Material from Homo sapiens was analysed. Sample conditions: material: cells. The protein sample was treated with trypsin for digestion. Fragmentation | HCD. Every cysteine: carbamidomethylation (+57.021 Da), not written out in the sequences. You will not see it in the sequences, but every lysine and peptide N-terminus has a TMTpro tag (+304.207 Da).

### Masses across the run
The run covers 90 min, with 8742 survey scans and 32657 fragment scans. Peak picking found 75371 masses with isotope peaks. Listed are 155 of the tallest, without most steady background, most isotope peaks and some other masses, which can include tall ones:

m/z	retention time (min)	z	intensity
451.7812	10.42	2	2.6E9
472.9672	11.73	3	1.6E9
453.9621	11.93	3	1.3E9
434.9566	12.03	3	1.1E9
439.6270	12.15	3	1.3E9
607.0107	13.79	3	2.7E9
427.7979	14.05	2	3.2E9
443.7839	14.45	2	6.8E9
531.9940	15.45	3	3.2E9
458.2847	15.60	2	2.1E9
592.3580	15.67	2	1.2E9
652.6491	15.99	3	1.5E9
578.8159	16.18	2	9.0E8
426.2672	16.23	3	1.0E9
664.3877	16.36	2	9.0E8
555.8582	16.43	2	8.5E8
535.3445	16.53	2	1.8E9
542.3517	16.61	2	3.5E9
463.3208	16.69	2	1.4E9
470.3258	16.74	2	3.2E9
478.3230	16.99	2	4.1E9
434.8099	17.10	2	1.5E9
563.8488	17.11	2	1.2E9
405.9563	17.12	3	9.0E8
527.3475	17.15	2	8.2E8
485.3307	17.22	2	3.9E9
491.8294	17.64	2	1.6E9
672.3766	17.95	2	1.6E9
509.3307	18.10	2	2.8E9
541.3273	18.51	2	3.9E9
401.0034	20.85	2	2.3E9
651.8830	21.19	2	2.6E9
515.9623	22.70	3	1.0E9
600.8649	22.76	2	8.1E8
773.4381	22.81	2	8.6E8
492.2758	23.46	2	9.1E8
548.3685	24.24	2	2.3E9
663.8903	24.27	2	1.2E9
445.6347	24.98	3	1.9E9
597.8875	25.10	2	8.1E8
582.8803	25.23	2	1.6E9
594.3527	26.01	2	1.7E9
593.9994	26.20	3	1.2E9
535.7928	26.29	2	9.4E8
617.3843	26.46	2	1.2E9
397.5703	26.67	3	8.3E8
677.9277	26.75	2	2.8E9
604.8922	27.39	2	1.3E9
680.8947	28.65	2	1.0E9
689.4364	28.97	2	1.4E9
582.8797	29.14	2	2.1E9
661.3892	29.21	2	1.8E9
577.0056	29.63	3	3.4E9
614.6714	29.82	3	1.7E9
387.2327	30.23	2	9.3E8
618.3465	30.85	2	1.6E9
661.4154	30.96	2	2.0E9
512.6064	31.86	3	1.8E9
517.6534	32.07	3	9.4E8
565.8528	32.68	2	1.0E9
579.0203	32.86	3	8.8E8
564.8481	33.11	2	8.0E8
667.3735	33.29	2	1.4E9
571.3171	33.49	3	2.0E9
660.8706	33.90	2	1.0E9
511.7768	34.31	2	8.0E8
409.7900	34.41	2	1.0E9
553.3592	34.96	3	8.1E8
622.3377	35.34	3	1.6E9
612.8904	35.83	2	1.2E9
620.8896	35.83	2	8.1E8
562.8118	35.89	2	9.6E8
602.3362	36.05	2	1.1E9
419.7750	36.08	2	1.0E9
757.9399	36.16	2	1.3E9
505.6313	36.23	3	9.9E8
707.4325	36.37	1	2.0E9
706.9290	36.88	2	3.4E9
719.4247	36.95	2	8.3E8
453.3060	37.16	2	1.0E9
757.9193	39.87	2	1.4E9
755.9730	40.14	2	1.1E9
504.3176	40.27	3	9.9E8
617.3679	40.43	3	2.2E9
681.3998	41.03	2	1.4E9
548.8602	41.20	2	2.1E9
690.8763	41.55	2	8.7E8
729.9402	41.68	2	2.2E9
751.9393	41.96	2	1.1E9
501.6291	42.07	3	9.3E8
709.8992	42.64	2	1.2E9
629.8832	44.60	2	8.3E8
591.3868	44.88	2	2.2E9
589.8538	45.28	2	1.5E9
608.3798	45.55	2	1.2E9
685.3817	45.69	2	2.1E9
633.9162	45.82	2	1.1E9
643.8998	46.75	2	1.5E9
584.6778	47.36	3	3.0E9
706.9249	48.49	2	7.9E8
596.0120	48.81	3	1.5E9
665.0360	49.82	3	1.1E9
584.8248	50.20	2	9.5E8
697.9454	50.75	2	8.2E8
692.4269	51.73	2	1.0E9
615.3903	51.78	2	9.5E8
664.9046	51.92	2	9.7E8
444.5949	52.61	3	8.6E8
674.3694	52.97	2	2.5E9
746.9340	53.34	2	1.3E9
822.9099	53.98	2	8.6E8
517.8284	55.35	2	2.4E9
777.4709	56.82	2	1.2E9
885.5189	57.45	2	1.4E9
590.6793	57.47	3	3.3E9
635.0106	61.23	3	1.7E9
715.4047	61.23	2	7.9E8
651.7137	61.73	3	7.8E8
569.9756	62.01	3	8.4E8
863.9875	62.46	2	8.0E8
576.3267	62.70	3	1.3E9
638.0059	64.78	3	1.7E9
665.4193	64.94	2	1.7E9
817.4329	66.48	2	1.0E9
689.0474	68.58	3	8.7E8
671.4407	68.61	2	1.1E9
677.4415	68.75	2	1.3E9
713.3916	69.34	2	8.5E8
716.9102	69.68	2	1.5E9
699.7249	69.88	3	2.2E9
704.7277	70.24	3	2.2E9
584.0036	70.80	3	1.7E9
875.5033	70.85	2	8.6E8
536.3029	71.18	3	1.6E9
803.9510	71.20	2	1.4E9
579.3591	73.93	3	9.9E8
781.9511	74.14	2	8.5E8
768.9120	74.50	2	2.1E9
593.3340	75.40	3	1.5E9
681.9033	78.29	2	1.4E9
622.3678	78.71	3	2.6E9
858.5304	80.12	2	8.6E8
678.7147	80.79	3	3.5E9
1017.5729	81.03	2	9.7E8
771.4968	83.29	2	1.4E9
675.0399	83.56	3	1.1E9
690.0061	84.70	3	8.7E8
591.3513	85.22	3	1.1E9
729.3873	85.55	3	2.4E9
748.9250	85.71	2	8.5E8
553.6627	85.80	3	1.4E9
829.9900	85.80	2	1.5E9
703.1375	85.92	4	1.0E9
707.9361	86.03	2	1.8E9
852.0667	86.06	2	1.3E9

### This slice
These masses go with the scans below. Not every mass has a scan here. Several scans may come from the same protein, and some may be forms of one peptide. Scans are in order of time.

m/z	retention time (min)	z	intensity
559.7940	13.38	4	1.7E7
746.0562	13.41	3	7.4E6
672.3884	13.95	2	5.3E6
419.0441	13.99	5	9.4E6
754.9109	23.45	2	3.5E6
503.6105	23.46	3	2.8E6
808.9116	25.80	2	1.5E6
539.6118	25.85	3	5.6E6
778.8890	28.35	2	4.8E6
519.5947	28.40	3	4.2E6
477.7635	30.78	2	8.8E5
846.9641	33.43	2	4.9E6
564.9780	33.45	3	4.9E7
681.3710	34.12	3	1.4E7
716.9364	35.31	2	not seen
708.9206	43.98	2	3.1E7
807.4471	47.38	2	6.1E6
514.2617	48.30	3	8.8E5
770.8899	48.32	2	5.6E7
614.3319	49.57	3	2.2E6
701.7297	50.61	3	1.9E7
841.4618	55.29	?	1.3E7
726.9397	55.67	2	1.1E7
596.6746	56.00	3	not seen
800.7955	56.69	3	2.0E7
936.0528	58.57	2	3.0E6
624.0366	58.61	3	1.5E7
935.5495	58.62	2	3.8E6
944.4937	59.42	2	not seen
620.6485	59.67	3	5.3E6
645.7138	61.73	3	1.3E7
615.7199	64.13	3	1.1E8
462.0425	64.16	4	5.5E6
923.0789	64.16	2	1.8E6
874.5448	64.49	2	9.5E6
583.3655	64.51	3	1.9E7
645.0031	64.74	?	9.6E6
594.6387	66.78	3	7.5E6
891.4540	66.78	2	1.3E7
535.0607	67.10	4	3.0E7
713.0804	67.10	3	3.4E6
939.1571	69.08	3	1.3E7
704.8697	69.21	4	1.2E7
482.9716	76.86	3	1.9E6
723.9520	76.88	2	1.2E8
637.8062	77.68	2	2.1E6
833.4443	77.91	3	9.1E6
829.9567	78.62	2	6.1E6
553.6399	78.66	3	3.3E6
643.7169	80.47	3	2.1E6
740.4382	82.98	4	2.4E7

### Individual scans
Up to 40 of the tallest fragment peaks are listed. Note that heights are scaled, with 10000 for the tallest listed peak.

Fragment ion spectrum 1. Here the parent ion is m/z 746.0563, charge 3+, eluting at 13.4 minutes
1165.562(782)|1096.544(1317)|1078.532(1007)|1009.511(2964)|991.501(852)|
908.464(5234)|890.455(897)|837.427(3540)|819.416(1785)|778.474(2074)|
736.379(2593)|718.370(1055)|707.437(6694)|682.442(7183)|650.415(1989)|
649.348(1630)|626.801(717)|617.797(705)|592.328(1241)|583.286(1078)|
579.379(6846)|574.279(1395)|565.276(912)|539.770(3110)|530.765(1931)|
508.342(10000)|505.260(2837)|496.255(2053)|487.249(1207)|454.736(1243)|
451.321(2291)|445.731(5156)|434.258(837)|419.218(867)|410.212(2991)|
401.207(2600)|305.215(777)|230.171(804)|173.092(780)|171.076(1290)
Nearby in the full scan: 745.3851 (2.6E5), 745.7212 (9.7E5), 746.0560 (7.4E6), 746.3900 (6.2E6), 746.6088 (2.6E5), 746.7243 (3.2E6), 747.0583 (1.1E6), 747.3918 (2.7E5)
Matched peaks: y1 at 451.321, y2 at 508.342, y3 at 579.379, y4 at 650.415, y5 at 707.437, y6 at 778.474, b1 at 434.258, b3 at 592.328, b4 at 649.348, b5 at 736.379, b6 at 837.427, b7 at 908.464, b8 at 1009.511, b9 at 1096.544, b5-H2O at 718.370, b6-H2O at 819.416, b7-H2O at 890.455, b8-H2O at 991.501, b9-H2O at 1078.532, b10-H2O at 1165.562, int TA at 173.092, tag ion at 305.215
Putative peptide: EGTGSTATSSSSTAGAAGK
Confidence: confident, 99%
Source protein: Eukaryotic translation initiation factor 3 subunit H (EIF3H, O15372)

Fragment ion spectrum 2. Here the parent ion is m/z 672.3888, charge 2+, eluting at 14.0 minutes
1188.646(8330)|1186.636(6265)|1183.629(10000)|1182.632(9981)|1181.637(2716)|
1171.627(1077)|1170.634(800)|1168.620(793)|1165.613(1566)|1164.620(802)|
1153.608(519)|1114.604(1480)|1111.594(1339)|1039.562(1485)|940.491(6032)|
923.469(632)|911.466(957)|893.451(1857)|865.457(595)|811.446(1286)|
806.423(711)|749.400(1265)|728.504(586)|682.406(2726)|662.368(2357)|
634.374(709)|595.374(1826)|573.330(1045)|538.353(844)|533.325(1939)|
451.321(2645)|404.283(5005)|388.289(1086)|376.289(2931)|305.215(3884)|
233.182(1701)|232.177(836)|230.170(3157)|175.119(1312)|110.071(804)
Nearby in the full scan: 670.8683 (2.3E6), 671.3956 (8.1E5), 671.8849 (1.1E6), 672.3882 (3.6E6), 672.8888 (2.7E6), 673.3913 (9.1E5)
Matched peaks: y1 at 451.321, y2 at 538.353, y3 at 595.374, y4 at 682.406, y5 at 811.446, y6 at 940.491, b1 at 404.283, b2 at 533.325, b3 at 662.368, b4 at 749.400, b5 at 806.423, b6 at 893.451, y6-NH3 at 923.469, a1 at 376.289, a3 at 634.374, a6 at 865.457, tag ion at 305.215
Putative peptide: VEESGSK
Confidence: confident, 99%
Source protein: Pre-B-cell leukemia transcription factor-interacting protein 1 (PBXIP1, Q96AQ6)

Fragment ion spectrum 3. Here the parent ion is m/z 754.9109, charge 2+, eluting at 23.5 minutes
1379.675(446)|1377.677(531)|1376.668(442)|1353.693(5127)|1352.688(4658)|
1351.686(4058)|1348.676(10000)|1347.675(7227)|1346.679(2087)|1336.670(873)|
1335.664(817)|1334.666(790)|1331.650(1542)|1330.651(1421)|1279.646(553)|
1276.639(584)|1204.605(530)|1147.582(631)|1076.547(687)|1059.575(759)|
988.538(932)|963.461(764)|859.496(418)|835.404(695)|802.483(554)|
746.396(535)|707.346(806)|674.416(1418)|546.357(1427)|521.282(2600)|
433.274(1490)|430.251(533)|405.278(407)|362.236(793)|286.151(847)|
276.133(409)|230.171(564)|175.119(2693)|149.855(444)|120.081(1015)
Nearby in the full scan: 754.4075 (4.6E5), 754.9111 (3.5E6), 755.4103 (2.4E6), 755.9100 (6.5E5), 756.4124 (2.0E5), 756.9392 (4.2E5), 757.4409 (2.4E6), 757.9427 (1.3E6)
Matched peaks: y1 at 175.119, y4 at 521.282, y6 at 707.346, y7 at 835.404, y8 at 963.461, y9 at 1076.547, y10 at 1147.582, b1 at 362.236, b2 at 433.274, b3 at 546.357, b4 at 674.416, b6 at 859.496, b7 at 988.538, b8 at 1059.575, y2-NH3 at 286.151, a2 at 405.278, precursor-NH3²⁺ at 746.396, Imm-F at 120.081
Putative peptide: GALQQGEAFQR
Confidence: confident, 99%
Source protein: Pre-B-cell leukemia transcription factor-interacting protein 1 (PBXIP1, Q96AQ6)

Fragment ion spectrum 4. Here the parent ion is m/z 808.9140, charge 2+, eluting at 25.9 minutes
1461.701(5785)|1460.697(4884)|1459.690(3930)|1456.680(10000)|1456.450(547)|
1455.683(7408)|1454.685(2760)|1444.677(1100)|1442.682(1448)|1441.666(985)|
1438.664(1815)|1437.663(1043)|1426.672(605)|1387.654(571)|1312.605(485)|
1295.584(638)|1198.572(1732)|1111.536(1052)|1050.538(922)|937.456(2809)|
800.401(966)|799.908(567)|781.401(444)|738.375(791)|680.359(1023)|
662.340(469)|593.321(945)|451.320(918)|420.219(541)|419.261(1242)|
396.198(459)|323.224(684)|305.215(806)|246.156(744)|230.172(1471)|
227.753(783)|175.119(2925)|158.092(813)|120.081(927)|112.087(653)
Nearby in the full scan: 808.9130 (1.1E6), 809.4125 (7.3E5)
Matched peaks: y1 at 175.119, y2 at 246.156, y4 at 420.219, y10 at 1111.536, y11 at 1198.572, b1 at 419.261, b3 at 593.321, b4 at 680.359, b6 at 937.456, b7 at 1050.538, y1-NH3 at 158.092, b4-H2O at 662.340, precursor-H2O²⁺ at 799.908, precursor-NH3²⁺ at 800.401, Imm-R-NH3 at 112.087, Imm-F at 120.081, tag ion at 305.215
Putative peptide: NSSSEQLFSSAR
Confidence: confident, 99%
Source protein: Cell division cycle-associated 7-like protein (CDCA7L, Q96GN5)

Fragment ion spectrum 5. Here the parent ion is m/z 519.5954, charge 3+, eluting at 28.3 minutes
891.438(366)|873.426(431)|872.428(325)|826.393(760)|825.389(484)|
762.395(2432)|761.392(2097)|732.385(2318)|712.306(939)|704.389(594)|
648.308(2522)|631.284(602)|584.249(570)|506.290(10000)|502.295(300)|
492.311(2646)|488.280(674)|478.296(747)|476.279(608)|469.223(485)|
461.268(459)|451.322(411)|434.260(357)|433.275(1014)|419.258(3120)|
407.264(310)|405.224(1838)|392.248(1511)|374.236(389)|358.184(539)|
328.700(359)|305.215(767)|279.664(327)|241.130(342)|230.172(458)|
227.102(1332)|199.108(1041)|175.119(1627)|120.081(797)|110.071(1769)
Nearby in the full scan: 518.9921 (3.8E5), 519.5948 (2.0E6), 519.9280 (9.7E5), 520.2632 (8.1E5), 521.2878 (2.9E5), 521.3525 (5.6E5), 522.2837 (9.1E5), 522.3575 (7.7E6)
Matched peaks: y1 at 175.119, y3 at 469.223, y4 at 584.249, y5 at 712.306, y6 at 825.389, b1 at 392.248, b2 at 506.290, b4 at 732.385, y3-CH4SO at 405.224, y5-CH4SO at 648.308, y6-CH4SO at 761.392, b2-H2O at 488.280, a2 at 478.296, a4 at 704.389, int PE-CO at 199.108, int PE at 227.102, Imm-F at 120.081, tag ion at 305.215
Putative peptide: SNPEIQDFM[Oxidation]R
Confidence: confident, 99%
Source protein: Beta-hexosaminidase subunit alpha (HEXA, P06865)

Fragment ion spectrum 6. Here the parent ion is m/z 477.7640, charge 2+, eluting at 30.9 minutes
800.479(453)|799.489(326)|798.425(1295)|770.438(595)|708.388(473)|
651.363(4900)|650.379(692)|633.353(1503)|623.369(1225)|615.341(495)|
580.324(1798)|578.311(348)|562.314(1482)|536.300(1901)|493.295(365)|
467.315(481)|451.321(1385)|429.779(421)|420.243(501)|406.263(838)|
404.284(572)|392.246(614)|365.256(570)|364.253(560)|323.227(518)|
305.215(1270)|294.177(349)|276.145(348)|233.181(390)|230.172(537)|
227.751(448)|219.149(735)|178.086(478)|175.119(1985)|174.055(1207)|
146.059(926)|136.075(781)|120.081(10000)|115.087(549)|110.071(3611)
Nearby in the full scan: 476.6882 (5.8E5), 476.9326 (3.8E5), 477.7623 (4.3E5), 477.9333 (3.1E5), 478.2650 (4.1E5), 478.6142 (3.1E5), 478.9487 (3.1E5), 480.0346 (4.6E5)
Matched peaks: none made
Putative peptide: unassigned

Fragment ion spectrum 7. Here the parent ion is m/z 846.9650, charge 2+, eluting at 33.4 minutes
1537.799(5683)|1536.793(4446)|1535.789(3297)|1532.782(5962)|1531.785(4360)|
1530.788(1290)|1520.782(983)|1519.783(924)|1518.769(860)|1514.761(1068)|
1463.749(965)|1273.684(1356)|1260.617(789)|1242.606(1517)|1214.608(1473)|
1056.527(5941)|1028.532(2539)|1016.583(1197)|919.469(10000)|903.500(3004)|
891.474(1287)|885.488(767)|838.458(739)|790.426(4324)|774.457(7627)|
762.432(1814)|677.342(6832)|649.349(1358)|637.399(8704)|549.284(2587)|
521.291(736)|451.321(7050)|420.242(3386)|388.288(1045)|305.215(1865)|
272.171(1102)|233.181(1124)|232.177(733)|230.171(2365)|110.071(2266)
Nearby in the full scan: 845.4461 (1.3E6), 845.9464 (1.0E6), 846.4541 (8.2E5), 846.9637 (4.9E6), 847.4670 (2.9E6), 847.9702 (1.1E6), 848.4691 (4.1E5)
Matched peaks: y1 at 451.321, y2 at 637.399, y3 at 774.457, y4 at 903.500, y5 at 1016.583, y7 at 1273.684, b1 at 420.242, b2 at 549.284, b3 at 677.342, b4 at 790.426, b5 at 919.469, b6 at 1056.527, b7 at 1242.606, y4-H2O at 885.488, a2 at 521.291, a3 at 649.349, a4 at 762.432, a5 at 891.474, a6 at 1028.532, a7 at 1214.608, precursor-NH3²⁺ at 838.458, Imm-H at 110.071, tag ion at 305.215
Putative peptide: DEQIEHWK
Confidence: confident, 99%
Source protein: Lysine-specific histone demethylase 1A (KDM1A, O60341)

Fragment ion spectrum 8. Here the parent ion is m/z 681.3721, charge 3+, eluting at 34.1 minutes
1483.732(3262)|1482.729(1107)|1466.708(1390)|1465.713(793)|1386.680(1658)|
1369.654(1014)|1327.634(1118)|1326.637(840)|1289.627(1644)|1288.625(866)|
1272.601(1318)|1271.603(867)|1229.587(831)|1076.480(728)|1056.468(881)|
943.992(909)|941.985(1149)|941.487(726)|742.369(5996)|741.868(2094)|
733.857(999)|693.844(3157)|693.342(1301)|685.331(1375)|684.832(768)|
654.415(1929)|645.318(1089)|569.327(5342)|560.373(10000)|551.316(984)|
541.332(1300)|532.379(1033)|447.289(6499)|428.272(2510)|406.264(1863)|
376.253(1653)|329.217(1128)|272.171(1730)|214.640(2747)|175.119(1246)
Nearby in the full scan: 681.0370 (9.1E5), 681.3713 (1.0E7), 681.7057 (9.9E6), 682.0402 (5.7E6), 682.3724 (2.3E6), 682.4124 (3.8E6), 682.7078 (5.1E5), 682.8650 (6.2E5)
Matched peaks: y1 at 175.119, y2 at 272.171, y3 at 428.272, y3²⁺ at 214.640, y10 at 1288.625, y11²⁺ at 693.342, y12 at 1482.729, y12²⁺ at 741.868, b1 at 376.253, b2 at 447.289, b3 at 560.373, y10-NH3 at 1271.603, y11-NH3²⁺ at 684.832, y12-NH3 at 1465.713, a3 at 532.379, y10-NH3 M+1 at 1272.601, y12-NH3 M+1 at 1466.708
Putative peptide: AAIPPPVYEEQDRPR
Confidence: confident, 99%
Source protein: Splicing factor 45 (RBM17, Q96I25)

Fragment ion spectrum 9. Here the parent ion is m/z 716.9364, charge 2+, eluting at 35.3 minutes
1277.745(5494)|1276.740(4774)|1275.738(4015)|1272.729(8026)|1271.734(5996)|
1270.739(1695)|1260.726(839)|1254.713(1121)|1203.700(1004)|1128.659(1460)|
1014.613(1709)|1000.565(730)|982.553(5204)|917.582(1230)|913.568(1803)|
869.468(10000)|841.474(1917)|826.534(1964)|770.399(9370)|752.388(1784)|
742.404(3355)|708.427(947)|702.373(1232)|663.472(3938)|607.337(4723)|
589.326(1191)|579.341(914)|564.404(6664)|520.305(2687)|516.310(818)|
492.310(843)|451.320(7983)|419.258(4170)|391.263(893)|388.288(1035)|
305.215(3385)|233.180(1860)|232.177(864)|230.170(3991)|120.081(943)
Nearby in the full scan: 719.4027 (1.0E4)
Matched peaks: y1 at 451.320, y2 at 564.404, y3 at 663.472, y4 at 826.534, y5 at 913.568, y6 at 1014.613, b1 at 419.258, b2 at 520.305, b3 at 607.337, b4 at 770.399, b5 at 869.468, b6 at 982.553, b3-H2O at 589.326, b4-H2O at 752.388, a1 at 391.263, a2 at 492.310, a3 at 579.341, a4 at 742.404, a5 at 841.474, precursor-NH3²⁺ at 708.427, tag ion at 305.215
Putative peptide: NTSYVLK
Confidence: confident, 99%
Source protein: Zinc finger protein 280C (ZNF280C, Q8ND82)

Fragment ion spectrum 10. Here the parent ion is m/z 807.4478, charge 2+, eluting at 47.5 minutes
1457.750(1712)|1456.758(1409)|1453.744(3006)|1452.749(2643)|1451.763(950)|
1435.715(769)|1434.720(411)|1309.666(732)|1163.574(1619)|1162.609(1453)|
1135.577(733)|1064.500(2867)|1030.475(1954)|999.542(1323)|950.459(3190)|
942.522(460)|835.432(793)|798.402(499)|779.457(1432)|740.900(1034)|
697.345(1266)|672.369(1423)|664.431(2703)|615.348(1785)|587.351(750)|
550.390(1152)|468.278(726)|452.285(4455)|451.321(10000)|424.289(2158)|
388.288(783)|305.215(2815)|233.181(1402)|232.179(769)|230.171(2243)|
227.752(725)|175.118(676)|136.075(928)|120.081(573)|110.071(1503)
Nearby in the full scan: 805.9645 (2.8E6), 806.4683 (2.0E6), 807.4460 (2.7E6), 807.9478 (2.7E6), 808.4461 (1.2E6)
Matched peaks: y1 at 451.321, y2 at 550.390, y3 at 664.431, y4 at 779.457, y5 at 942.522, y6 at 999.542, y7 at 1162.609, b1 at 452.285, b2 at 615.348, b3 at 672.369, b4 at 835.432, b5 at 950.459, b6 at 1064.500, b7 at 1163.574, a1 at 424.289, a2 at 587.351, a7 at 1135.577, Imm-F at 120.081, Imm-Y at 136.075, tag ion at 305.215
Putative peptide: FYGYDNVK
Confidence: confident, 99%
Source protein: Cell division cycle-associated 7-like protein (CDCA7L, Q96GN5)

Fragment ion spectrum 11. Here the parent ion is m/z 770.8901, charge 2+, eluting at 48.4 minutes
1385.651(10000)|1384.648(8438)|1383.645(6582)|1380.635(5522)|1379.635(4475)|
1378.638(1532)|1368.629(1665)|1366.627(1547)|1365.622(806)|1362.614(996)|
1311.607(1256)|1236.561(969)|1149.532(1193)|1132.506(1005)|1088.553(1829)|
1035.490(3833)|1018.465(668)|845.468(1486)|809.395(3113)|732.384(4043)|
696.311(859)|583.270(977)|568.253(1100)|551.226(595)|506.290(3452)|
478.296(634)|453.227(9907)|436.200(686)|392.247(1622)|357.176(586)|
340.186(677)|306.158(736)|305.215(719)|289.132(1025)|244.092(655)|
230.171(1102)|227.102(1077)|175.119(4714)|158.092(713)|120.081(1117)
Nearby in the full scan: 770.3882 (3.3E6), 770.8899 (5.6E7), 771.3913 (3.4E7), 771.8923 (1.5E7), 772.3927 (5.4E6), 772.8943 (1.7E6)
Compared with scan 5, this peptide measures about 16.00 Da lighter. The peaks in common include that scan's b1, b2, b4 and y1. Moved by the same mass: that scan's y3 to 453.227, y4 to 568.253, y5 to 696.311, y6 to 809.395.
Matched peaks: y1 at 175.119, y2 at 306.158, y3 at 453.227, y4 at 568.253, y5 at 696.311, y6 at 809.395, y8 at 1035.490, y9 at 1149.532, b1 at 392.247, b2 at 506.290, b4 at 732.384, b5 at 845.468, b7 at 1088.553, y1-NH3 at 158.092, y2-NH3 at 289.132, y3-NH3 at 436.200, y4-NH3 at 551.226, y8-NH3 at 1018.465, y9-NH3 at 1132.506, a2 at 478.296, int PE at 227.102, int QD at 244.092, int PEI at 340.186, int IQD at 357.176, int PEIQD at 583.270, Imm-F at 120.081, tag ion at 305.215
Putative peptide: SNPEIQDFMR
Confidence: confident, 99%
Source protein: Beta-hexosaminidase subunit alpha (HEXA, P06865)

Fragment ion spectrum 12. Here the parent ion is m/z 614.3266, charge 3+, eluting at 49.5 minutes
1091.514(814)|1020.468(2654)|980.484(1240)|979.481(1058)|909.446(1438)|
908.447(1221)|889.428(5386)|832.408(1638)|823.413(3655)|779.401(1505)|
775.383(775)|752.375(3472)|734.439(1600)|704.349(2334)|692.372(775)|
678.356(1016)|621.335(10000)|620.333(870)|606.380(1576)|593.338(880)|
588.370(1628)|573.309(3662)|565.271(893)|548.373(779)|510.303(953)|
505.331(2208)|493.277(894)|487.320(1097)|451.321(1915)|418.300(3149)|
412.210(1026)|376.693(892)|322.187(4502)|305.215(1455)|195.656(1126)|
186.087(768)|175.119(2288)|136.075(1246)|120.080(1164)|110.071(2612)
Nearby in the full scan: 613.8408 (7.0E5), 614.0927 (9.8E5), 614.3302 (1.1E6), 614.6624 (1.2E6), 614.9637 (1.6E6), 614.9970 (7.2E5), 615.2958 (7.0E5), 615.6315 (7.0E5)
Matched peaks: y1 at 175.119, y2 at 322.187, y4 at 565.271, y5 at 678.356, y6 at 779.401, y7 at 908.447, y8 at 979.481, b1 at 418.300, b2 at 505.331, b3 at 606.380, b4 at 734.439, b2-H2O at 487.320, b3-H2O at 588.370, Imm-F at 120.080, tag ion at 305.215, y8 M+1 at 980.484
Putative peptide: ISTQQAETLQDFR
Confidence: confident, 99%
Source protein: DIS3-like exonuclease 1 (DIS3L, Q8TF46)
Looks chimeric with: MGQMAMGGAMGINNR, charge 3, m/z 614.96; its peaks: b2 at 493.277, y5 at 573.309, b3 at 621.335, y6 at 704.349, b4 at 752.375, y7 at 775.383, b5 at 823.413, y8 at 832.408, y9 at 889.428, y10 at 1020.468, y11 at 1091.514

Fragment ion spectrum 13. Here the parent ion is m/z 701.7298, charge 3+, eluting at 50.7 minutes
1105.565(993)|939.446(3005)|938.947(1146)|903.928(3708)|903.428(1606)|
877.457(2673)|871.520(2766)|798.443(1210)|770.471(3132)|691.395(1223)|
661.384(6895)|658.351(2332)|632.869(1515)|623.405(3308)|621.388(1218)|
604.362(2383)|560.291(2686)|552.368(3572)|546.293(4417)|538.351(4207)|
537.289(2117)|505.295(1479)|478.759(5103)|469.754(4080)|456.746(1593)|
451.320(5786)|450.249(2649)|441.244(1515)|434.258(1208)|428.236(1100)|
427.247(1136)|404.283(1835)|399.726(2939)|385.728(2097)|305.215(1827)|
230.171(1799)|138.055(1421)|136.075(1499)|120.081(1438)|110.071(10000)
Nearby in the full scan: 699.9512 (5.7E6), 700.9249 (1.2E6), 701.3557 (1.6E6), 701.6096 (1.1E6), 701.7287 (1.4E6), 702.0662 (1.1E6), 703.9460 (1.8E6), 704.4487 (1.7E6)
Matched peaks: y1 at 451.320, y2 at 552.368, y3 at 623.405, y4 at 770.471, y5 at 871.520, b1 at 434.258, b2 at 505.295, b3 at 604.362, b4 at 661.384, b5 at 798.443, b5²⁺ at 399.726, b6²⁺ at 450.249, b7²⁺ at 478.759, b8²⁺ at 560.291, b6-H2O²⁺ at 441.244, b7-H2O²⁺ at 469.754, b10-H2O²⁺ at 658.351, Imm-H at 110.071, Imm-F at 120.081, Imm-Y at 136.075, tag ion at 305.215
Putative peptide: EAVGHTGYLTFATK
Confidence: confident, 99%
Source protein: tRNA (adenine(58)-N(1))-methyltransferase catalytic subunit TRMT61A (TRMT61A, Q96FX7)

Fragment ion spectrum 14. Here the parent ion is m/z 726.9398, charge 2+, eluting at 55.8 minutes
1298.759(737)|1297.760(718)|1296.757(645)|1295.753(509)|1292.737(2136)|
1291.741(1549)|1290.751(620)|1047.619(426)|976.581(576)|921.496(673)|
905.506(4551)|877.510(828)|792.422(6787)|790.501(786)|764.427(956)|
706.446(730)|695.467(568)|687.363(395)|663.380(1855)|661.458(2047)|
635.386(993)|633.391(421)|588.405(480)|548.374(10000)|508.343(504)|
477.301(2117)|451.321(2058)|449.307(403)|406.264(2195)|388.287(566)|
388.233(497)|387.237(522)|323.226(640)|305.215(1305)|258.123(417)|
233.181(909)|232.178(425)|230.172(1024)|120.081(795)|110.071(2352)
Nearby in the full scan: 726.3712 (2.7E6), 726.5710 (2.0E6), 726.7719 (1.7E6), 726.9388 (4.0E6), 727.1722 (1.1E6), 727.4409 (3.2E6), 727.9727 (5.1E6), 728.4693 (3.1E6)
Matched peaks: y1 at 451.321, y2 at 548.374, y3 at 661.458, y4 at 790.501, y5 at 976.581, y6 at 1047.619, b1 at 406.264, b2 at 477.301, b3 at 663.380, b4 at 792.422, b5 at 905.506, y4-NH3²⁺ at 387.237, a2 at 449.307, a3 at 635.386, a4 at 764.427, a5 at 877.510, int AW at 258.123, tag ion at 305.215
Putative peptide: TAWELPK
Confidence: confident, 99%
Source protein: Mitogen-activated protein kinase 13 (MAPK13, O15264)

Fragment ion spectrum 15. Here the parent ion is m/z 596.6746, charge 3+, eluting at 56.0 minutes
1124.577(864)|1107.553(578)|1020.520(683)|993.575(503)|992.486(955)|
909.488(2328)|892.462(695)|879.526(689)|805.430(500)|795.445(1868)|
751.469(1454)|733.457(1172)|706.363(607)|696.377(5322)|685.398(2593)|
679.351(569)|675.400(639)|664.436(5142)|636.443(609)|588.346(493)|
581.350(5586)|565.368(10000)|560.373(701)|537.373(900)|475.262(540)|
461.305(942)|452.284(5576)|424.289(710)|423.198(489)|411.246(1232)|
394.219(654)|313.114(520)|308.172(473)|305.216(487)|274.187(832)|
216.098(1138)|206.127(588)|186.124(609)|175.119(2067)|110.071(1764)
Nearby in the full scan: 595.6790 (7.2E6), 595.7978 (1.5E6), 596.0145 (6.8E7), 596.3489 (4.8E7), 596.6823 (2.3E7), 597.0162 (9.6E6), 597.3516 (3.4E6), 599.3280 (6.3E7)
Matched peaks: y1 at 175.119, y2 at 274.187, y3 at 411.246, y3²⁺ at 206.127, y5 at 581.350, y6 at 696.377, y7 at 795.445, y8 at 909.488, y10 at 1124.577, b1 at 452.284, b2 at 565.368, b3 at 664.436, b4 at 751.469, b5 at 879.526, b6 at 993.575, y3-NH3 at 394.219, y6-NH3 at 679.351, y8-NH3 at 892.462, y9-NH3 at 1020.520, y10-NH3 at 1107.553, b4-H2O at 733.457, a1 at 424.289, a2 at 537.373, a3 at 636.443, int SQ at 216.098, int GLH at 308.172, int DGLH at 423.198, Imm-H at 110.071, tag ion at 305.216
Putative peptide: FLVSQNVDGLHVR
Confidence: confident, 99%
Source protein: NAD-dependent protein deacylase sirtuin-6 (SIRT6, Q8N6T7)

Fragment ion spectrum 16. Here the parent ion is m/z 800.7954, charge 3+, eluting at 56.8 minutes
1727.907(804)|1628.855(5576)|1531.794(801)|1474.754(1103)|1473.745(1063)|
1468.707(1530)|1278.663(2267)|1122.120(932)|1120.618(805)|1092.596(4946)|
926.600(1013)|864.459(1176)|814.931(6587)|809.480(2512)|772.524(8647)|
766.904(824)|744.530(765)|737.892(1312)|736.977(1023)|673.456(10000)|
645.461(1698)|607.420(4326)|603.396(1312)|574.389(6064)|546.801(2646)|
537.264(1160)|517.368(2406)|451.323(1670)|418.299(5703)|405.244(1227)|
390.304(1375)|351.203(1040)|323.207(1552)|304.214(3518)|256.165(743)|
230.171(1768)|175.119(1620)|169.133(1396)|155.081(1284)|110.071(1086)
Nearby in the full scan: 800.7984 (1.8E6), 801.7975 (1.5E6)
Matched peaks: y1 at 175.119, y2 at 607.420, y2²⁺ at 304.214, y4 at 809.480, y4²⁺ at 405.244, y7 at 1092.596, y7²⁺ at 546.801, y9 at 1278.663, y11²⁺ at 737.892, y12 at 1531.794, y13 at 1628.855, y13²⁺ at 814.931, y14²⁺ at 864.459, b1 at 418.299, b2 at 517.368, b3 at 574.389, b4 at 673.456, b5 at 772.524, b7 at 926.600, a1 at 390.304, a4 at 645.461, a5 at 744.530, int PG at 155.081, int VGV at 256.165, int VPGP at 351.203, int PGPVGE at 537.264
Putative peptide: LVGVVPGPVGEPADSDKR
Confidence: confident, 99%
Source protein: Probable cysteine--tRNA ligase, mitochondrial (CARS2, Q9HA77)

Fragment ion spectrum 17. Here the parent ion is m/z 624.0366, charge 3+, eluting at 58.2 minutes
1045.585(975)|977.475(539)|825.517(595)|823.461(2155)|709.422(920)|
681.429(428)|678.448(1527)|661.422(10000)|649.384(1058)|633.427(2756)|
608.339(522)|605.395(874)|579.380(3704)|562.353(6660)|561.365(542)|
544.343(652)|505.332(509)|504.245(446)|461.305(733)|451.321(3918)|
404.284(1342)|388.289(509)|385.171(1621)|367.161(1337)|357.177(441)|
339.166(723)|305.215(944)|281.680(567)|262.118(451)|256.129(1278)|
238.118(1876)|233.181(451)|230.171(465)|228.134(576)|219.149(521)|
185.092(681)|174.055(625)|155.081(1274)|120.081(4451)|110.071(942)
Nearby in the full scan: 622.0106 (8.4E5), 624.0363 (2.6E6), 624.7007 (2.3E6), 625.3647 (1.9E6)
Matched peaks: y1 at 451.321, y2 at 579.380, y3 at 678.448, y4 at 825.517, b1 at 404.284, b2 at 505.332, b3 at 562.353, b4 at 661.422, b8 at 1045.585, y2-H2O at 561.365, y2-NH3²⁺ at 281.680, b3-H2O at 544.343, a4 at 633.427, int PG at 155.081, int VQ at 228.134, int PGT-H2O at 238.118, int PGT at 256.129, int PGTE at 385.171, int EFVQ at 504.245, Imm-F at 120.081, tag ion at 305.215
Putative peptide: VTGVPGTEFVQK
Confidence: confident, 99%
Source protein: Mitogen-activated protein kinase 13 (MAPK13, O15264)

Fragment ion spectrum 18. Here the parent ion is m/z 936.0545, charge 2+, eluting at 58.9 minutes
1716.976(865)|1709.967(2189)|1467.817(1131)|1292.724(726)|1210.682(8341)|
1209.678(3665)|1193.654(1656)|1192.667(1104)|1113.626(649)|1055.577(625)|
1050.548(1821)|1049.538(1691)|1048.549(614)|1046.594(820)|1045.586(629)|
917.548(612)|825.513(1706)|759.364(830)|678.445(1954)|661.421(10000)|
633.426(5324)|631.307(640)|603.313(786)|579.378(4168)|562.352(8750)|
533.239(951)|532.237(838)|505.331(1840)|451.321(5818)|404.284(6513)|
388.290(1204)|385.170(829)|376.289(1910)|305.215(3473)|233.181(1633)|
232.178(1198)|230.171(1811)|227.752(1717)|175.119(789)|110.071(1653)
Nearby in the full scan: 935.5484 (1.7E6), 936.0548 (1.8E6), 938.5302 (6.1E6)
Matched peaks: y1 at 451.321, y2 at 579.378, y3 at 678.445, y4 at 825.513, y8 at 1209.678, b1 at 404.284, b2 at 505.331, b3 at 562.352, b4 at 661.421, b8 at 1045.586, a1 at 376.289, a4 at 633.426, int PGTE at 385.170, int PGTEF at 532.237, int PGTEFV at 631.307, tag ion at 305.215, int PGTEF M+1 at 533.239, b8 M+1 at 1046.594, y8 M+1 at 1210.682
Putative peptide: VTGVPGTEFVQK with an M+1 precursor
Confidence: confident, 99%
Source protein: Mitogen-activated protein kinase 13 (MAPK13, O15264)

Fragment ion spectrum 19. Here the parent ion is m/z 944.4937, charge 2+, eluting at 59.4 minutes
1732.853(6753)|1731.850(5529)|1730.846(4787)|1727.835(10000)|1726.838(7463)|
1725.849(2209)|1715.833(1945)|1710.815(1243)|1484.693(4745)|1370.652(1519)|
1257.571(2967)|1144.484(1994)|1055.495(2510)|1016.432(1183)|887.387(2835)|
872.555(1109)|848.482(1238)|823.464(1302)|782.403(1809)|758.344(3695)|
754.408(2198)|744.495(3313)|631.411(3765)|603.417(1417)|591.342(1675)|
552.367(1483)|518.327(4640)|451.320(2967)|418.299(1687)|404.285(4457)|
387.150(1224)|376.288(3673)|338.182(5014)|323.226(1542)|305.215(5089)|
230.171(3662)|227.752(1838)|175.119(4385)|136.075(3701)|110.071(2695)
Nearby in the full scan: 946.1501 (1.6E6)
Matched peaks: y1 at 175.119, y2 at 338.182, y5 at 758.344, y6 at 887.387, y7 at 1016.432, y8 at 1144.484, y9 at 1257.571, y10 at 1370.652, y11 at 1484.693, b1 at 404.285, b2 at 518.327, b3 at 631.411, b4 at 744.495, b5 at 872.555, a1 at 376.288, a3 at 603.417, int QEE at 387.150, Imm-Y at 136.075, tag ion at 305.215
Putative peptide: VNIIQEEYQEYR
Confidence: confident, 99%
Source protein: DIS3-like exonuclease 1 (DIS3L, Q8TF46)

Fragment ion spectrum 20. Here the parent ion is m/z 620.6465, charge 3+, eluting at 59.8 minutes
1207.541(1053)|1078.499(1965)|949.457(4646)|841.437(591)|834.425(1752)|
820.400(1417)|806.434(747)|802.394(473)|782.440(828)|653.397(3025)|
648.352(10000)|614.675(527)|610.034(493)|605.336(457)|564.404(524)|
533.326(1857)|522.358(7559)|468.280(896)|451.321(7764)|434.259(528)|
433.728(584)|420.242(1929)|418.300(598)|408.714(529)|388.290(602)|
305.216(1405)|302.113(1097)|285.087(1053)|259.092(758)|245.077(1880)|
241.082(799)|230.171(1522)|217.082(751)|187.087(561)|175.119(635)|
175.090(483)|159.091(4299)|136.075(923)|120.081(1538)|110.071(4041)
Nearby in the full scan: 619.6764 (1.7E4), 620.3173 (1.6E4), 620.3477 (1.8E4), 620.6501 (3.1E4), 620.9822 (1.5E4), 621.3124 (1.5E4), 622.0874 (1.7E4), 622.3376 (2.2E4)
Matched peaks: y1 at 451.321, y2 at 522.358, y3 at 653.397, y4 at 782.440, b1 at 420.242, b2 at 533.326, b3 at 648.352, b4 at 834.425, b5 at 949.457, b6 at 1078.499, b7 at 1207.541, a4 at 806.434, int DE-CO at 217.082, int EE-H2O at 241.082, int DE at 245.077, int EE at 259.092, int DW at 302.113, Imm-W at 159.091, tag ion at 305.216
Putative peptide: DLDWDEEMAK
Confidence: fairly confident, 90%
Source protein: Acyl-CoA synthetase short-chain family member 3, mitochondrial (ACSS3, Q9H6R3)

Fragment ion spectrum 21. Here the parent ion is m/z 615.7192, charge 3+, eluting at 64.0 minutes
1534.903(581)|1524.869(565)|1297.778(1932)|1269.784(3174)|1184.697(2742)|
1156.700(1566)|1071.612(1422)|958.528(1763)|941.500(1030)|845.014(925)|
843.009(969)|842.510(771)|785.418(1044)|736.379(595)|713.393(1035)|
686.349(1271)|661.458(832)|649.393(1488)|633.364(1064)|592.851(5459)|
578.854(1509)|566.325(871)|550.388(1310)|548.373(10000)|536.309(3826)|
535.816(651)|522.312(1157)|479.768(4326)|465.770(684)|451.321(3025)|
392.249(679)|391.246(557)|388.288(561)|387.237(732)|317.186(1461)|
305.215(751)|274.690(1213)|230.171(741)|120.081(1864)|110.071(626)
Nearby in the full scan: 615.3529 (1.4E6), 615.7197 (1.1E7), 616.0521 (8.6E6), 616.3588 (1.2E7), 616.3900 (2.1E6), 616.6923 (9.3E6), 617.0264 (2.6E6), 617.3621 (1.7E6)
Matched peaks: y1 at 451.321, y2 at 548.373, y2²⁺ at 274.690, y3 at 661.458, b3 at 633.364, b3²⁺ at 317.186, b6 at 958.528, b6²⁺ at 479.768, b7 at 1071.612, b7²⁺ at 536.309, b8 at 1184.697, b8²⁺ at 592.851, b9 at 1297.778, b9²⁺ at 649.393, b4-NH3 at 713.393, b6-NH3 at 941.500, a8 at 1156.700, a9 at 1269.784, tag ion at 305.215
Putative peptide: GRDPVEILIPK
Confidence: confident, 99%
Source protein: 7SK snRNA methylphosphate capping enzyme (MEPCE, Q7L2J0)

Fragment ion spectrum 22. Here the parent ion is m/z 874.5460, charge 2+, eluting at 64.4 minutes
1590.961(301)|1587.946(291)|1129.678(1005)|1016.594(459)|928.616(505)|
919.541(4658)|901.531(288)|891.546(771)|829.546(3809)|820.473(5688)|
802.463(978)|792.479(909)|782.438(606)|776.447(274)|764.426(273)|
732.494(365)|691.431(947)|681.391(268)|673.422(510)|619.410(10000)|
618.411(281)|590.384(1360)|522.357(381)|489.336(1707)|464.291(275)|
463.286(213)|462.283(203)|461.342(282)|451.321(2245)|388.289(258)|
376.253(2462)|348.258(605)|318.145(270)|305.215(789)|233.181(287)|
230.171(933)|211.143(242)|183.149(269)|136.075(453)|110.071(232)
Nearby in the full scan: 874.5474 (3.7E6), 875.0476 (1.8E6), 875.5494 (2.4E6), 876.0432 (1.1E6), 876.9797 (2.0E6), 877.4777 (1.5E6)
Matched peaks: y1 at 451.321, y2 at 522.357, y3 at 619.410, y4 at 732.494, y5 at 829.546, y6 at 928.616, b1 at 376.253, b2 at 489.336, b3 at 590.384, b4 at 691.431, b5 at 820.473, b6 at 919.541, b7 at 1016.594, b8 at 1129.678, b4-H2O at 673.422, b5-H2O at 802.463, b6-H2O at 901.531, a1 at 348.258, a2 at 461.342, a5 at 792.479, a6 at 891.546, int PI-CO at 183.149, int PI at 211.143, tag ion at 305.215
Putative peptide: ALTTEVPIPAK
Confidence: confident, 99%
Source protein: Isoform 4 of Host cell factor 1 (HCFC1, P51610-4)

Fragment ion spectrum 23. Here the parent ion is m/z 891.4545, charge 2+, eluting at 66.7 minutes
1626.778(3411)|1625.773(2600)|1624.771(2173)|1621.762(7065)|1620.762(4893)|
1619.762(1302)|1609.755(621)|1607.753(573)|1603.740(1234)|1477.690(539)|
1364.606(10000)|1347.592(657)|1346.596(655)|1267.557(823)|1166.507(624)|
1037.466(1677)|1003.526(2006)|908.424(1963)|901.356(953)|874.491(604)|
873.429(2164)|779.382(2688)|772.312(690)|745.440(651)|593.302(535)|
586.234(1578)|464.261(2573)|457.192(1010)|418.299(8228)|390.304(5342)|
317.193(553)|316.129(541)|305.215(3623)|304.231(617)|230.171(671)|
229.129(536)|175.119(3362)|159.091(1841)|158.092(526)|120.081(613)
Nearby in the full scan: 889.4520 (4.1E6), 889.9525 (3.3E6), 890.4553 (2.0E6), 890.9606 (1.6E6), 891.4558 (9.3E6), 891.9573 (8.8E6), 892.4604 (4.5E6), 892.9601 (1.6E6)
Matched peaks: y1 at 175.119, y3 at 317.193, y4 at 464.261, y5 at 593.302, y6 at 779.382, y7 at 908.424, y8 at 1037.466, y9 at 1166.507, y10 at 1267.557, y11 at 1364.606, b1 at 418.299, b4 at 745.440, b6 at 1003.526, y1-NH3 at 158.092, y2-NH3 at 229.129, y11-H2O at 1346.596, y11-NH3 at 1347.592, a1 at 390.304, int EW at 316.129, int PTEE at 457.192, int PTEEE at 586.234, int PTEEEW at 772.312, Imm-F at 120.081, Imm-W at 159.091, tag ion at 305.215
Putative peptide: LPTEEEWEFAAR
Confidence: confident, 99%
Source protein: Inactive C-alpha-formylglycine-generating enzyme 2 (SUMF2, Q8NBJ7)

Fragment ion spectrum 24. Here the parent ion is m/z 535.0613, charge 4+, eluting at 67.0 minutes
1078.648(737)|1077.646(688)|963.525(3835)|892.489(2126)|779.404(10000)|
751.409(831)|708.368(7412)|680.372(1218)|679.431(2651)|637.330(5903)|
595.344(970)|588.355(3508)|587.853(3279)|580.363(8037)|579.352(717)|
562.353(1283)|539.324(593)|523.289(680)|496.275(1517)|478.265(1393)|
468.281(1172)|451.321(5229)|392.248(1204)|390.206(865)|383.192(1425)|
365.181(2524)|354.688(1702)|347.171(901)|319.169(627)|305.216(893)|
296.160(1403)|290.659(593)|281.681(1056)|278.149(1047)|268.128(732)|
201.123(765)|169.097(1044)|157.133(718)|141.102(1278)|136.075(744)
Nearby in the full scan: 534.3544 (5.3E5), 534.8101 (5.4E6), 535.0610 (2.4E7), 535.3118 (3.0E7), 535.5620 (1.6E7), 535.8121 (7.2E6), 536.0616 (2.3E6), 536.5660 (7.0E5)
Matched peaks: y1 at 451.321, y2 at 580.363, y3 at 679.431, y7 at 1077.646, y7²⁺ at 539.324, y8²⁺ at 587.853, b1 at 392.248, b2 at 523.289, b4 at 637.330, b5 at 708.368, b6 at 779.404, b7 at 892.489, b8 at 963.525, y2-H2O at 562.353, y2-H2O²⁺ at 281.681, a5 at 680.372, a6 at 751.409, int AP-CO at 141.102, int AP at 169.097, int SL at 201.123, int PPT-H2O at 278.149, int PPT at 296.160, int PPTS at 383.192, int PPTSL at 496.275, int PPTSLV at 595.344, tag ion at 305.216, y8²⁺ M+1 at 588.355, y7 M+1 at 1078.648
Putative peptide: SMGGAAIAPPTSLVEK
Confidence: confident, 99%
Source protein: Splicing factor 45 (RBM17, Q96I25)

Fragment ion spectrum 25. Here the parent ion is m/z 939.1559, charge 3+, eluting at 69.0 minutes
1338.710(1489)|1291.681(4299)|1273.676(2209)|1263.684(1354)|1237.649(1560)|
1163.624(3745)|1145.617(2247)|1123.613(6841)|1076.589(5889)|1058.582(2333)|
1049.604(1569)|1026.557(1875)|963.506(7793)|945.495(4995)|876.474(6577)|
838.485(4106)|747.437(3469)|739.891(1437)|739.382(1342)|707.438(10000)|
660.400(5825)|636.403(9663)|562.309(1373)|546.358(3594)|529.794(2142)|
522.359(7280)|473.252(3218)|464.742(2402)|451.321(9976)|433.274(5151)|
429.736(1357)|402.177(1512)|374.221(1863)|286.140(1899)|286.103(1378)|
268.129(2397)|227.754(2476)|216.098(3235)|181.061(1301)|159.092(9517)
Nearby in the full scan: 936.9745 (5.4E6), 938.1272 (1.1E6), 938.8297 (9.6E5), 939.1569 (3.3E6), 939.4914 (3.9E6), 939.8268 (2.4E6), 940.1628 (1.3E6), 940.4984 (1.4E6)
Matched peaks: y1 at 451.321, y2 at 522.359, y3 at 636.403, y4 at 707.438, y5 at 838.485, y7 at 1026.557, y8 at 1123.613, y8²⁺ at 562.309, y9 at 1237.649, y10 at 1338.710, b1 at 433.274, b2 at 546.358, b3 at 660.400, b4 at 747.437, b5 at 876.474, b6 at 963.506, b7 at 1076.589, b8 at 1163.624, b9 at 1291.681, b6-H2O at 945.495, b7-H2O at 1058.582, b8-H2O at 1145.617, b9-H2O at 1273.676, a9 at 1263.684, int SQ at 216.098, int PST-H2O at 268.129, int PST at 286.140, int SQW at 402.177, Imm-W at 159.092
Putative peptide: QLNSESLSQWTNPSTMANAK
Confidence: confident, 99%
Source protein: Serpin B5 (SERPINB5, P36952)

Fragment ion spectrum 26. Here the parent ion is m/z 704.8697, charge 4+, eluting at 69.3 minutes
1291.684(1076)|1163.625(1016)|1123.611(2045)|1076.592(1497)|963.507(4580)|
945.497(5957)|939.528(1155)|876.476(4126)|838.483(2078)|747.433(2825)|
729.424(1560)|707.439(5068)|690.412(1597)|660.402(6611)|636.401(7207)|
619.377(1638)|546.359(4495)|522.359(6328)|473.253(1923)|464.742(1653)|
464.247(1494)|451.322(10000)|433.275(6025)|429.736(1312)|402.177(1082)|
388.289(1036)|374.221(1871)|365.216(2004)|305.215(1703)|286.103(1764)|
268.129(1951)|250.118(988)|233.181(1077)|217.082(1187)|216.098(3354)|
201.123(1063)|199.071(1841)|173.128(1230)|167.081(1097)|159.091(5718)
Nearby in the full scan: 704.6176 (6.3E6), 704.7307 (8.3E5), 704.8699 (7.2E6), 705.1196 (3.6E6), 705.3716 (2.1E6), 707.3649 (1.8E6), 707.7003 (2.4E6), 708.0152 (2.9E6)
Matched peaks: y1 at 451.322, y2 at 522.359, y3 at 636.401, y4 at 707.439, y5 at 838.483, y6 at 939.528, y8 at 1123.611, b1 at 433.275, b2 at 546.359, b3 at 660.402, b4 at 747.433, b5 at 876.476, b6 at 963.507, b7 at 1076.592, b8 at 1163.625, b9 at 1291.684, y3-NH3 at 619.377, y4-NH3 at 690.412, b4-H2O at 729.424, b6-H2O at 945.497, int SL-CO at 173.128, int SE-H2O at 199.071, int SL at 201.123, int SQ at 216.098, int SE at 217.082, int SQW at 402.177, Imm-W at 159.091, tag ion at 305.215
Putative peptide: QLNSESLSQWTNPSTMANAK with an M+1 precursor
Confidence: confident, 98%
Source protein: Serpin B5 (SERPINB5, P36952)

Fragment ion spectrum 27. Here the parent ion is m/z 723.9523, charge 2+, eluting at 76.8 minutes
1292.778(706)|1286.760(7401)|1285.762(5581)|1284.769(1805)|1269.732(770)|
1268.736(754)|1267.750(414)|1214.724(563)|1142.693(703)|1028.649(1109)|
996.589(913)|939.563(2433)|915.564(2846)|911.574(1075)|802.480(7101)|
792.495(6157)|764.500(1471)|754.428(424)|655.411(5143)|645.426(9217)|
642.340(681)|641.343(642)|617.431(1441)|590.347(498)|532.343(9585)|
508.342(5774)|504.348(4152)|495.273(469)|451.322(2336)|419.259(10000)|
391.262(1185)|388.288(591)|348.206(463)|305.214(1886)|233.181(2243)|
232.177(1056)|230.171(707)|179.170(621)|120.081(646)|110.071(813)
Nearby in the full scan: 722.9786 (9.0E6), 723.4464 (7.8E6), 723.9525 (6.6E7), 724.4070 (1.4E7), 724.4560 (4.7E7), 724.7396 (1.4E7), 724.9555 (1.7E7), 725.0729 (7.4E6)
Matched peaks: y1 at 451.322, y2 at 508.342, y3 at 655.411, y4 at 802.480, y5 at 915.564, y6 at 1028.649, b1 at 419.259, b2 at 532.343, b3 at 645.426, b4 at 792.495, b5 at 939.563, b6 at 996.589, a1 at 391.262, a2 at 504.348, a3 at 617.431, a4 at 764.500, a5 at 911.574, Imm-F at 120.081, tag ion at 305.214
Putative peptide: NIIFFGK
Confidence: confident, 99%
Source protein: Serpin B5 (SERPINB5, P36952)

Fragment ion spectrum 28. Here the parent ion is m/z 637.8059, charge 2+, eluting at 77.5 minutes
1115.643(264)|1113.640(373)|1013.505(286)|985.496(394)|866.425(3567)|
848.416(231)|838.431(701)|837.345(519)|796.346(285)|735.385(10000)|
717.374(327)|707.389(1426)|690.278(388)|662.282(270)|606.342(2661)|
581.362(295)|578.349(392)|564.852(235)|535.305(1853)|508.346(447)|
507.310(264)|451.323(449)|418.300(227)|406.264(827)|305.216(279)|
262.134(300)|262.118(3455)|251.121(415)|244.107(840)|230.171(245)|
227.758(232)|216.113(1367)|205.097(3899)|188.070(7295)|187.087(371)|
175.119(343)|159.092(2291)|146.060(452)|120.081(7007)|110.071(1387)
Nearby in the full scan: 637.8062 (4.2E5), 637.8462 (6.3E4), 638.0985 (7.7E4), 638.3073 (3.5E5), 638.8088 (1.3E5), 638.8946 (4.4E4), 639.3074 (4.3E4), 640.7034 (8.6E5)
Matched peaks: y1 at 205.097, y2 at 262.118, b1 at 406.264, b2 at 535.305, b3 at 606.342, b4 at 735.385, b5 at 866.425, y1-H2O at 187.087, y2-H2O at 244.107, b4-H2O at 717.374, b5-H2O at 848.416, a2 at 507.310, a3 at 578.349, a4 at 707.389, a5 at 838.431, Imm-F at 120.081, Imm-W at 159.092, tag ion at 305.216
Putative peptide: TEAEMFGW
Confidence: confident, 99%
Source protein: Inactive C-alpha-formylglycine-generating enzyme 2 (SUMF2, Q8NBJ7)

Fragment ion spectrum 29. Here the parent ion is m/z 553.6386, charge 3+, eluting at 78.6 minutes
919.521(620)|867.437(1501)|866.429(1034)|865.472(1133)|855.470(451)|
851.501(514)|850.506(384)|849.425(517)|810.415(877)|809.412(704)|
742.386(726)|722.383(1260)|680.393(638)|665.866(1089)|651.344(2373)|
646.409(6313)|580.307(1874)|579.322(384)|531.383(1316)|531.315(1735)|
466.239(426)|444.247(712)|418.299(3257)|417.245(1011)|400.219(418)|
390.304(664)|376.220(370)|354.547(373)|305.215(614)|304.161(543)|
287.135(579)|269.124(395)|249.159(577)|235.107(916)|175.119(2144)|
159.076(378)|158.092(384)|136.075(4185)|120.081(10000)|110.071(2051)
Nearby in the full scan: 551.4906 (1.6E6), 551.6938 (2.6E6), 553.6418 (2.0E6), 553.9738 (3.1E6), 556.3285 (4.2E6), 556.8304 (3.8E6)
Matched peaks: y1 at 175.119, y2 at 304.161, y3 at 417.245, y4 at 580.307, y5 at 651.344, y6 at 722.383, y7 at 809.412, y8 at 866.429, b1 at 418.299, b2 at 531.383, b3 at 646.409, b5 at 850.506, y1-NH3 at 158.092, y2-NH3 at 287.135, y3-NH3 at 400.219, b6-H2O at 919.521, a1 at 390.304, int SA at 159.076, int AY at 235.107, Imm-F at 120.081, Imm-Y at 136.075, tag ion at 305.215
Putative peptide: LIDFGSAAYLER
Confidence: confident, 99%
Source protein: PAS domain-containing serine/threonine-protein kinase (PASK, Q96RG2)

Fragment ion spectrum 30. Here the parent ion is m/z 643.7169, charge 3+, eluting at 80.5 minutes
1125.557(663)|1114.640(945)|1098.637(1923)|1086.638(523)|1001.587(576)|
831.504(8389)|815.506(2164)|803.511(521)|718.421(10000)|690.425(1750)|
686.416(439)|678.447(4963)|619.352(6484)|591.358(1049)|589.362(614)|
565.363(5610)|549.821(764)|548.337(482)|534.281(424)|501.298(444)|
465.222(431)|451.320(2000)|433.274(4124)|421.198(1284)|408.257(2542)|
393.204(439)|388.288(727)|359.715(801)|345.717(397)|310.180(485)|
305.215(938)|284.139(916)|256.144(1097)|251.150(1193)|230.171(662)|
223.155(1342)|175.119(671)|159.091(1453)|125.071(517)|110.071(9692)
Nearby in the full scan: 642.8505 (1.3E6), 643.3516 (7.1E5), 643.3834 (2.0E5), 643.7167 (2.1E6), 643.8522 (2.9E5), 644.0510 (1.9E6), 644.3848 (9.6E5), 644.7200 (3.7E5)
Matched peaks: y1 at 451.320, y2 at 565.363, y3 at 678.447, y4 at 815.506, y4²⁺ at 408.257, y5 at 1001.587, y5²⁺ at 501.298, y6 at 1098.637, y6²⁺ at 549.821, b1 at 433.274, b2 at 619.352, b3 at 718.421, b4 at 831.504, b6 at 1114.640, y2-NH3 at 548.337, a2 at 591.358, a3 at 690.425, a4 at 803.511, a6 at 1086.638, int HL-CO at 223.155, int HL at 251.150, int PW-CO at 256.144, int PW at 284.139, int PWH at 421.198, int IPWH at 534.281, Imm-H at 110.071, Imm-W at 159.091, tag ion at 305.215
Putative peptide: QWVIPWHLNK
Confidence: confident, 99%
Source protein: Large ribosomal subunit protein uL29m (MRPL47, Q9HD33)

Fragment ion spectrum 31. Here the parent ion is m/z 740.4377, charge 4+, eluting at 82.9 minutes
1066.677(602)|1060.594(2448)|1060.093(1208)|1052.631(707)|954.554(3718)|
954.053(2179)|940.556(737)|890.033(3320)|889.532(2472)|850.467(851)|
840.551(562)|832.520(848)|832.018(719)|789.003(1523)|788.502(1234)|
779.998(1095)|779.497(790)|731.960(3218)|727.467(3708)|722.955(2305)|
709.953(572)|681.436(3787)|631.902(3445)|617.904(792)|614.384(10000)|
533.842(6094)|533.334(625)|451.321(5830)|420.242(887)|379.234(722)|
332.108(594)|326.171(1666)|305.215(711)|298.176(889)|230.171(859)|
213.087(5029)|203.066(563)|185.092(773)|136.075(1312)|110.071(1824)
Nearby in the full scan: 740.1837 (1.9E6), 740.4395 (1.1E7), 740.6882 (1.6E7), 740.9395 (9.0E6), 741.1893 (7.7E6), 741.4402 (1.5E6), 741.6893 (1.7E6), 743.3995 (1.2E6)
Matched peaks: y1 at 451.321, y2 at 614.384, y3 at 727.467, y4 at 840.551, y6 at 1052.631, b1 at 420.242, b4 at 1066.677, b4²⁺ at 533.842, b6²⁺ at 631.902, b7²⁺ at 681.436, b8²⁺ at 731.960, b9²⁺ at 788.502, b10²⁺ at 832.018, b11²⁺ at 889.532, b12²⁺ at 954.053, b14²⁺ at 1060.093, b8-H2O²⁺ at 722.955, b9-H2O²⁺ at 779.497, int PD-CO at 185.092, int SD at 203.066, int PD at 213.087, int PDI at 326.171, int SDE at 332.108, Imm-Y at 136.075, tag ion at 305.215, b9-H2O²⁺ M+1 at 779.998, b9²⁺ M+1 at 789.003, b10²⁺ M+1 at 832.520, b11²⁺ M+1 at 890.033, b12²⁺ M+1 at 954.554, b14²⁺ M+1 at 1060.594
Putative peptide: DLTKPVVTISDEPDILYK
Confidence: confident, 99%
Source protein: Small ribosomal subunit protein uS10m (MRPS10, P82664)

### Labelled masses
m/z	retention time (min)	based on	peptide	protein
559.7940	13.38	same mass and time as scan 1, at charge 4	EGTGSTATSSSSTAGAAGK	EIF3H
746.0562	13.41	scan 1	EGTGSTATSSSSTAGAAGK	EIF3H
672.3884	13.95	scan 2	VEESGSK	PBXIP1
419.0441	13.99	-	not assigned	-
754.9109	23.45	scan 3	GALQQGEAFQR	PBXIP1
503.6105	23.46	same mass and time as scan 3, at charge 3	GALQQGEAFQR	PBXIP1
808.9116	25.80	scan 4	NSSSEQLFSSAR	CDCA7L
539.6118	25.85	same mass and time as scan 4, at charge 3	NSSSEQLFSSAR	CDCA7L
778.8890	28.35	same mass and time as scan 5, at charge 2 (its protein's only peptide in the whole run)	SNPEIQDFM[Oxidation]R	HEXA (rests on one peptide)
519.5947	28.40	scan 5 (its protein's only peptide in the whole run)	SNPEIQDFM[Oxidation]R	HEXA (rests on one peptide)
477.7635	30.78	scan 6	not assigned	-
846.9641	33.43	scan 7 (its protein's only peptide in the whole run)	DEQIEHWK	KDM1A (rests on one peptide)
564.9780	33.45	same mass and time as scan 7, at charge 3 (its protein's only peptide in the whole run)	DEQIEHWK	KDM1A (rests on one peptide)
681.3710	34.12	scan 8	AAIPPPVYEEQDRPR	RBM17
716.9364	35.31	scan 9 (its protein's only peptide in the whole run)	NTSYVLK	ZNF280C (rests on one peptide)
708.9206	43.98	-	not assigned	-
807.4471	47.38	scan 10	FYGYDNVK	CDCA7L
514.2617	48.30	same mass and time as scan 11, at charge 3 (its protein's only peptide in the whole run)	SNPEIQDFMR	HEXA (rests on one peptide)
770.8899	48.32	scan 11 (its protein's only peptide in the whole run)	SNPEIQDFMR	HEXA (rests on one peptide)
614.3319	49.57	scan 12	ISTQQAETLQDFR	DIS3L
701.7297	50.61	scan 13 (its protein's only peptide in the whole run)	EAVGHTGYLTFATK	TRMT61A (rests on one peptide)
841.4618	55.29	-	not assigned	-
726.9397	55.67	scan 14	TAWELPK	MAPK13
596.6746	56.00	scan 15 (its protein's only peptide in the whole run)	FLVSQNVDGLHVR	SIRT6 (rests on one peptide)
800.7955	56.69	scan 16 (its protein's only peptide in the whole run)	LVGVVPGPVGEPADSDKR	CARS2 (rests on one peptide)
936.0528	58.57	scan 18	VTGVPGTEFVQK with an M+1 precursor	MAPK13
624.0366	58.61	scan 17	VTGVPGTEFVQK	MAPK13
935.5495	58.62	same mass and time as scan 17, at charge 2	VTGVPGTEFVQK	MAPK13
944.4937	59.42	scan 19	VNIIQEEYQEYR	DIS3L
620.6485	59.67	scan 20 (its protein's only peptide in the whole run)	DLDWDEEMAK	ACSS3 (rests on one peptide)
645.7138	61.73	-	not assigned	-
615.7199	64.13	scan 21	GRDPVEILIPK	MEPCE
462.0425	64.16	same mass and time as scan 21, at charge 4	GRDPVEILIPK	MEPCE
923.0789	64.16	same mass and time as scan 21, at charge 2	GRDPVEILIPK	MEPCE
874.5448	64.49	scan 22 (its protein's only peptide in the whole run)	ALTTEVPIPAK	HCFC1 (rests on one peptide)
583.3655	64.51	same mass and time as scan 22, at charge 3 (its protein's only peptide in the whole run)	ALTTEVPIPAK	HCFC1 (rests on one peptide)
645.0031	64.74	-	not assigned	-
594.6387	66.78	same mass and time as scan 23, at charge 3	LPTEEEWEFAAR	SUMF2
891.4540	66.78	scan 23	LPTEEEWEFAAR	SUMF2
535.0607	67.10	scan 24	SMGGAAIAPPTSLVEK	RBM17
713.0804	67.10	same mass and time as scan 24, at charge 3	SMGGAAIAPPTSLVEK	RBM17
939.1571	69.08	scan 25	QLNSESLSQWTNPSTMANAK	SERPINB5
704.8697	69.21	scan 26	QLNSESLSQWTNPSTMANAK with an M+1 precursor	SERPINB5
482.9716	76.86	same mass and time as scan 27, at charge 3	NIIFFGK	SERPINB5
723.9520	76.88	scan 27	NIIFFGK	SERPINB5
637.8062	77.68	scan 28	TEAEMFGW	SUMF2
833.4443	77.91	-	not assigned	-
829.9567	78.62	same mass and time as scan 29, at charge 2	LIDFGSAAYLER	PASK
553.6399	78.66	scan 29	LIDFGSAAYLER	PASK
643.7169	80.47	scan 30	QWVIPWHLNK	MRPL47
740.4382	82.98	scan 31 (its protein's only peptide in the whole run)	DLTKPVVTISDEPDILYK	MRPS10 (rests on one peptide)

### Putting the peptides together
- Scans 2 and 3: 2 peptides of Pre-B-cell leukemia transcription factor-interacting protein 1 (PBXIP1, Q96AQ6). These scans cover residues 315-325 and 524-530 of its 731 residues.
- Scans 4 and 10: 2 peptides of Cell division cycle-associated 7-like protein (CDCA7L, Q96GN5). These scans cover residues 160-171 and 433-440 of its 454 residues.
- Scans 8 and 24: 2 peptides of Splicing factor 45 (RBM17, Q96I25). These scans cover residues 169-184 and 207-221 of its 401 residues.
- Scans 12 and 19: 2 peptides of DIS3-like exonuclease 1 (DIS3L, Q8TF46). These scans cover residues 379-391 and 1015-1026 of its 1054 residues.
- Scans 14, 17 and 18: 2 peptides of Mitogen-activated protein kinase 13 (MAPK13, O15264). These scans cover residues 17-23 and 238-249 of its 365 residues.
- Scans 23 and 28: 2 peptides of Inactive C-alpha-formylglycine-generating enzyme 2 (SUMF2, Q8NBJ7). These scans cover residues 85-92 and 163-174 of its 301 residues.
- Scans 25, 26 and 27: 2 peptides of Serpin B5 (SERPINB5, P36952). These scans cover residues 249-268 and 365-371 of its 375 residues.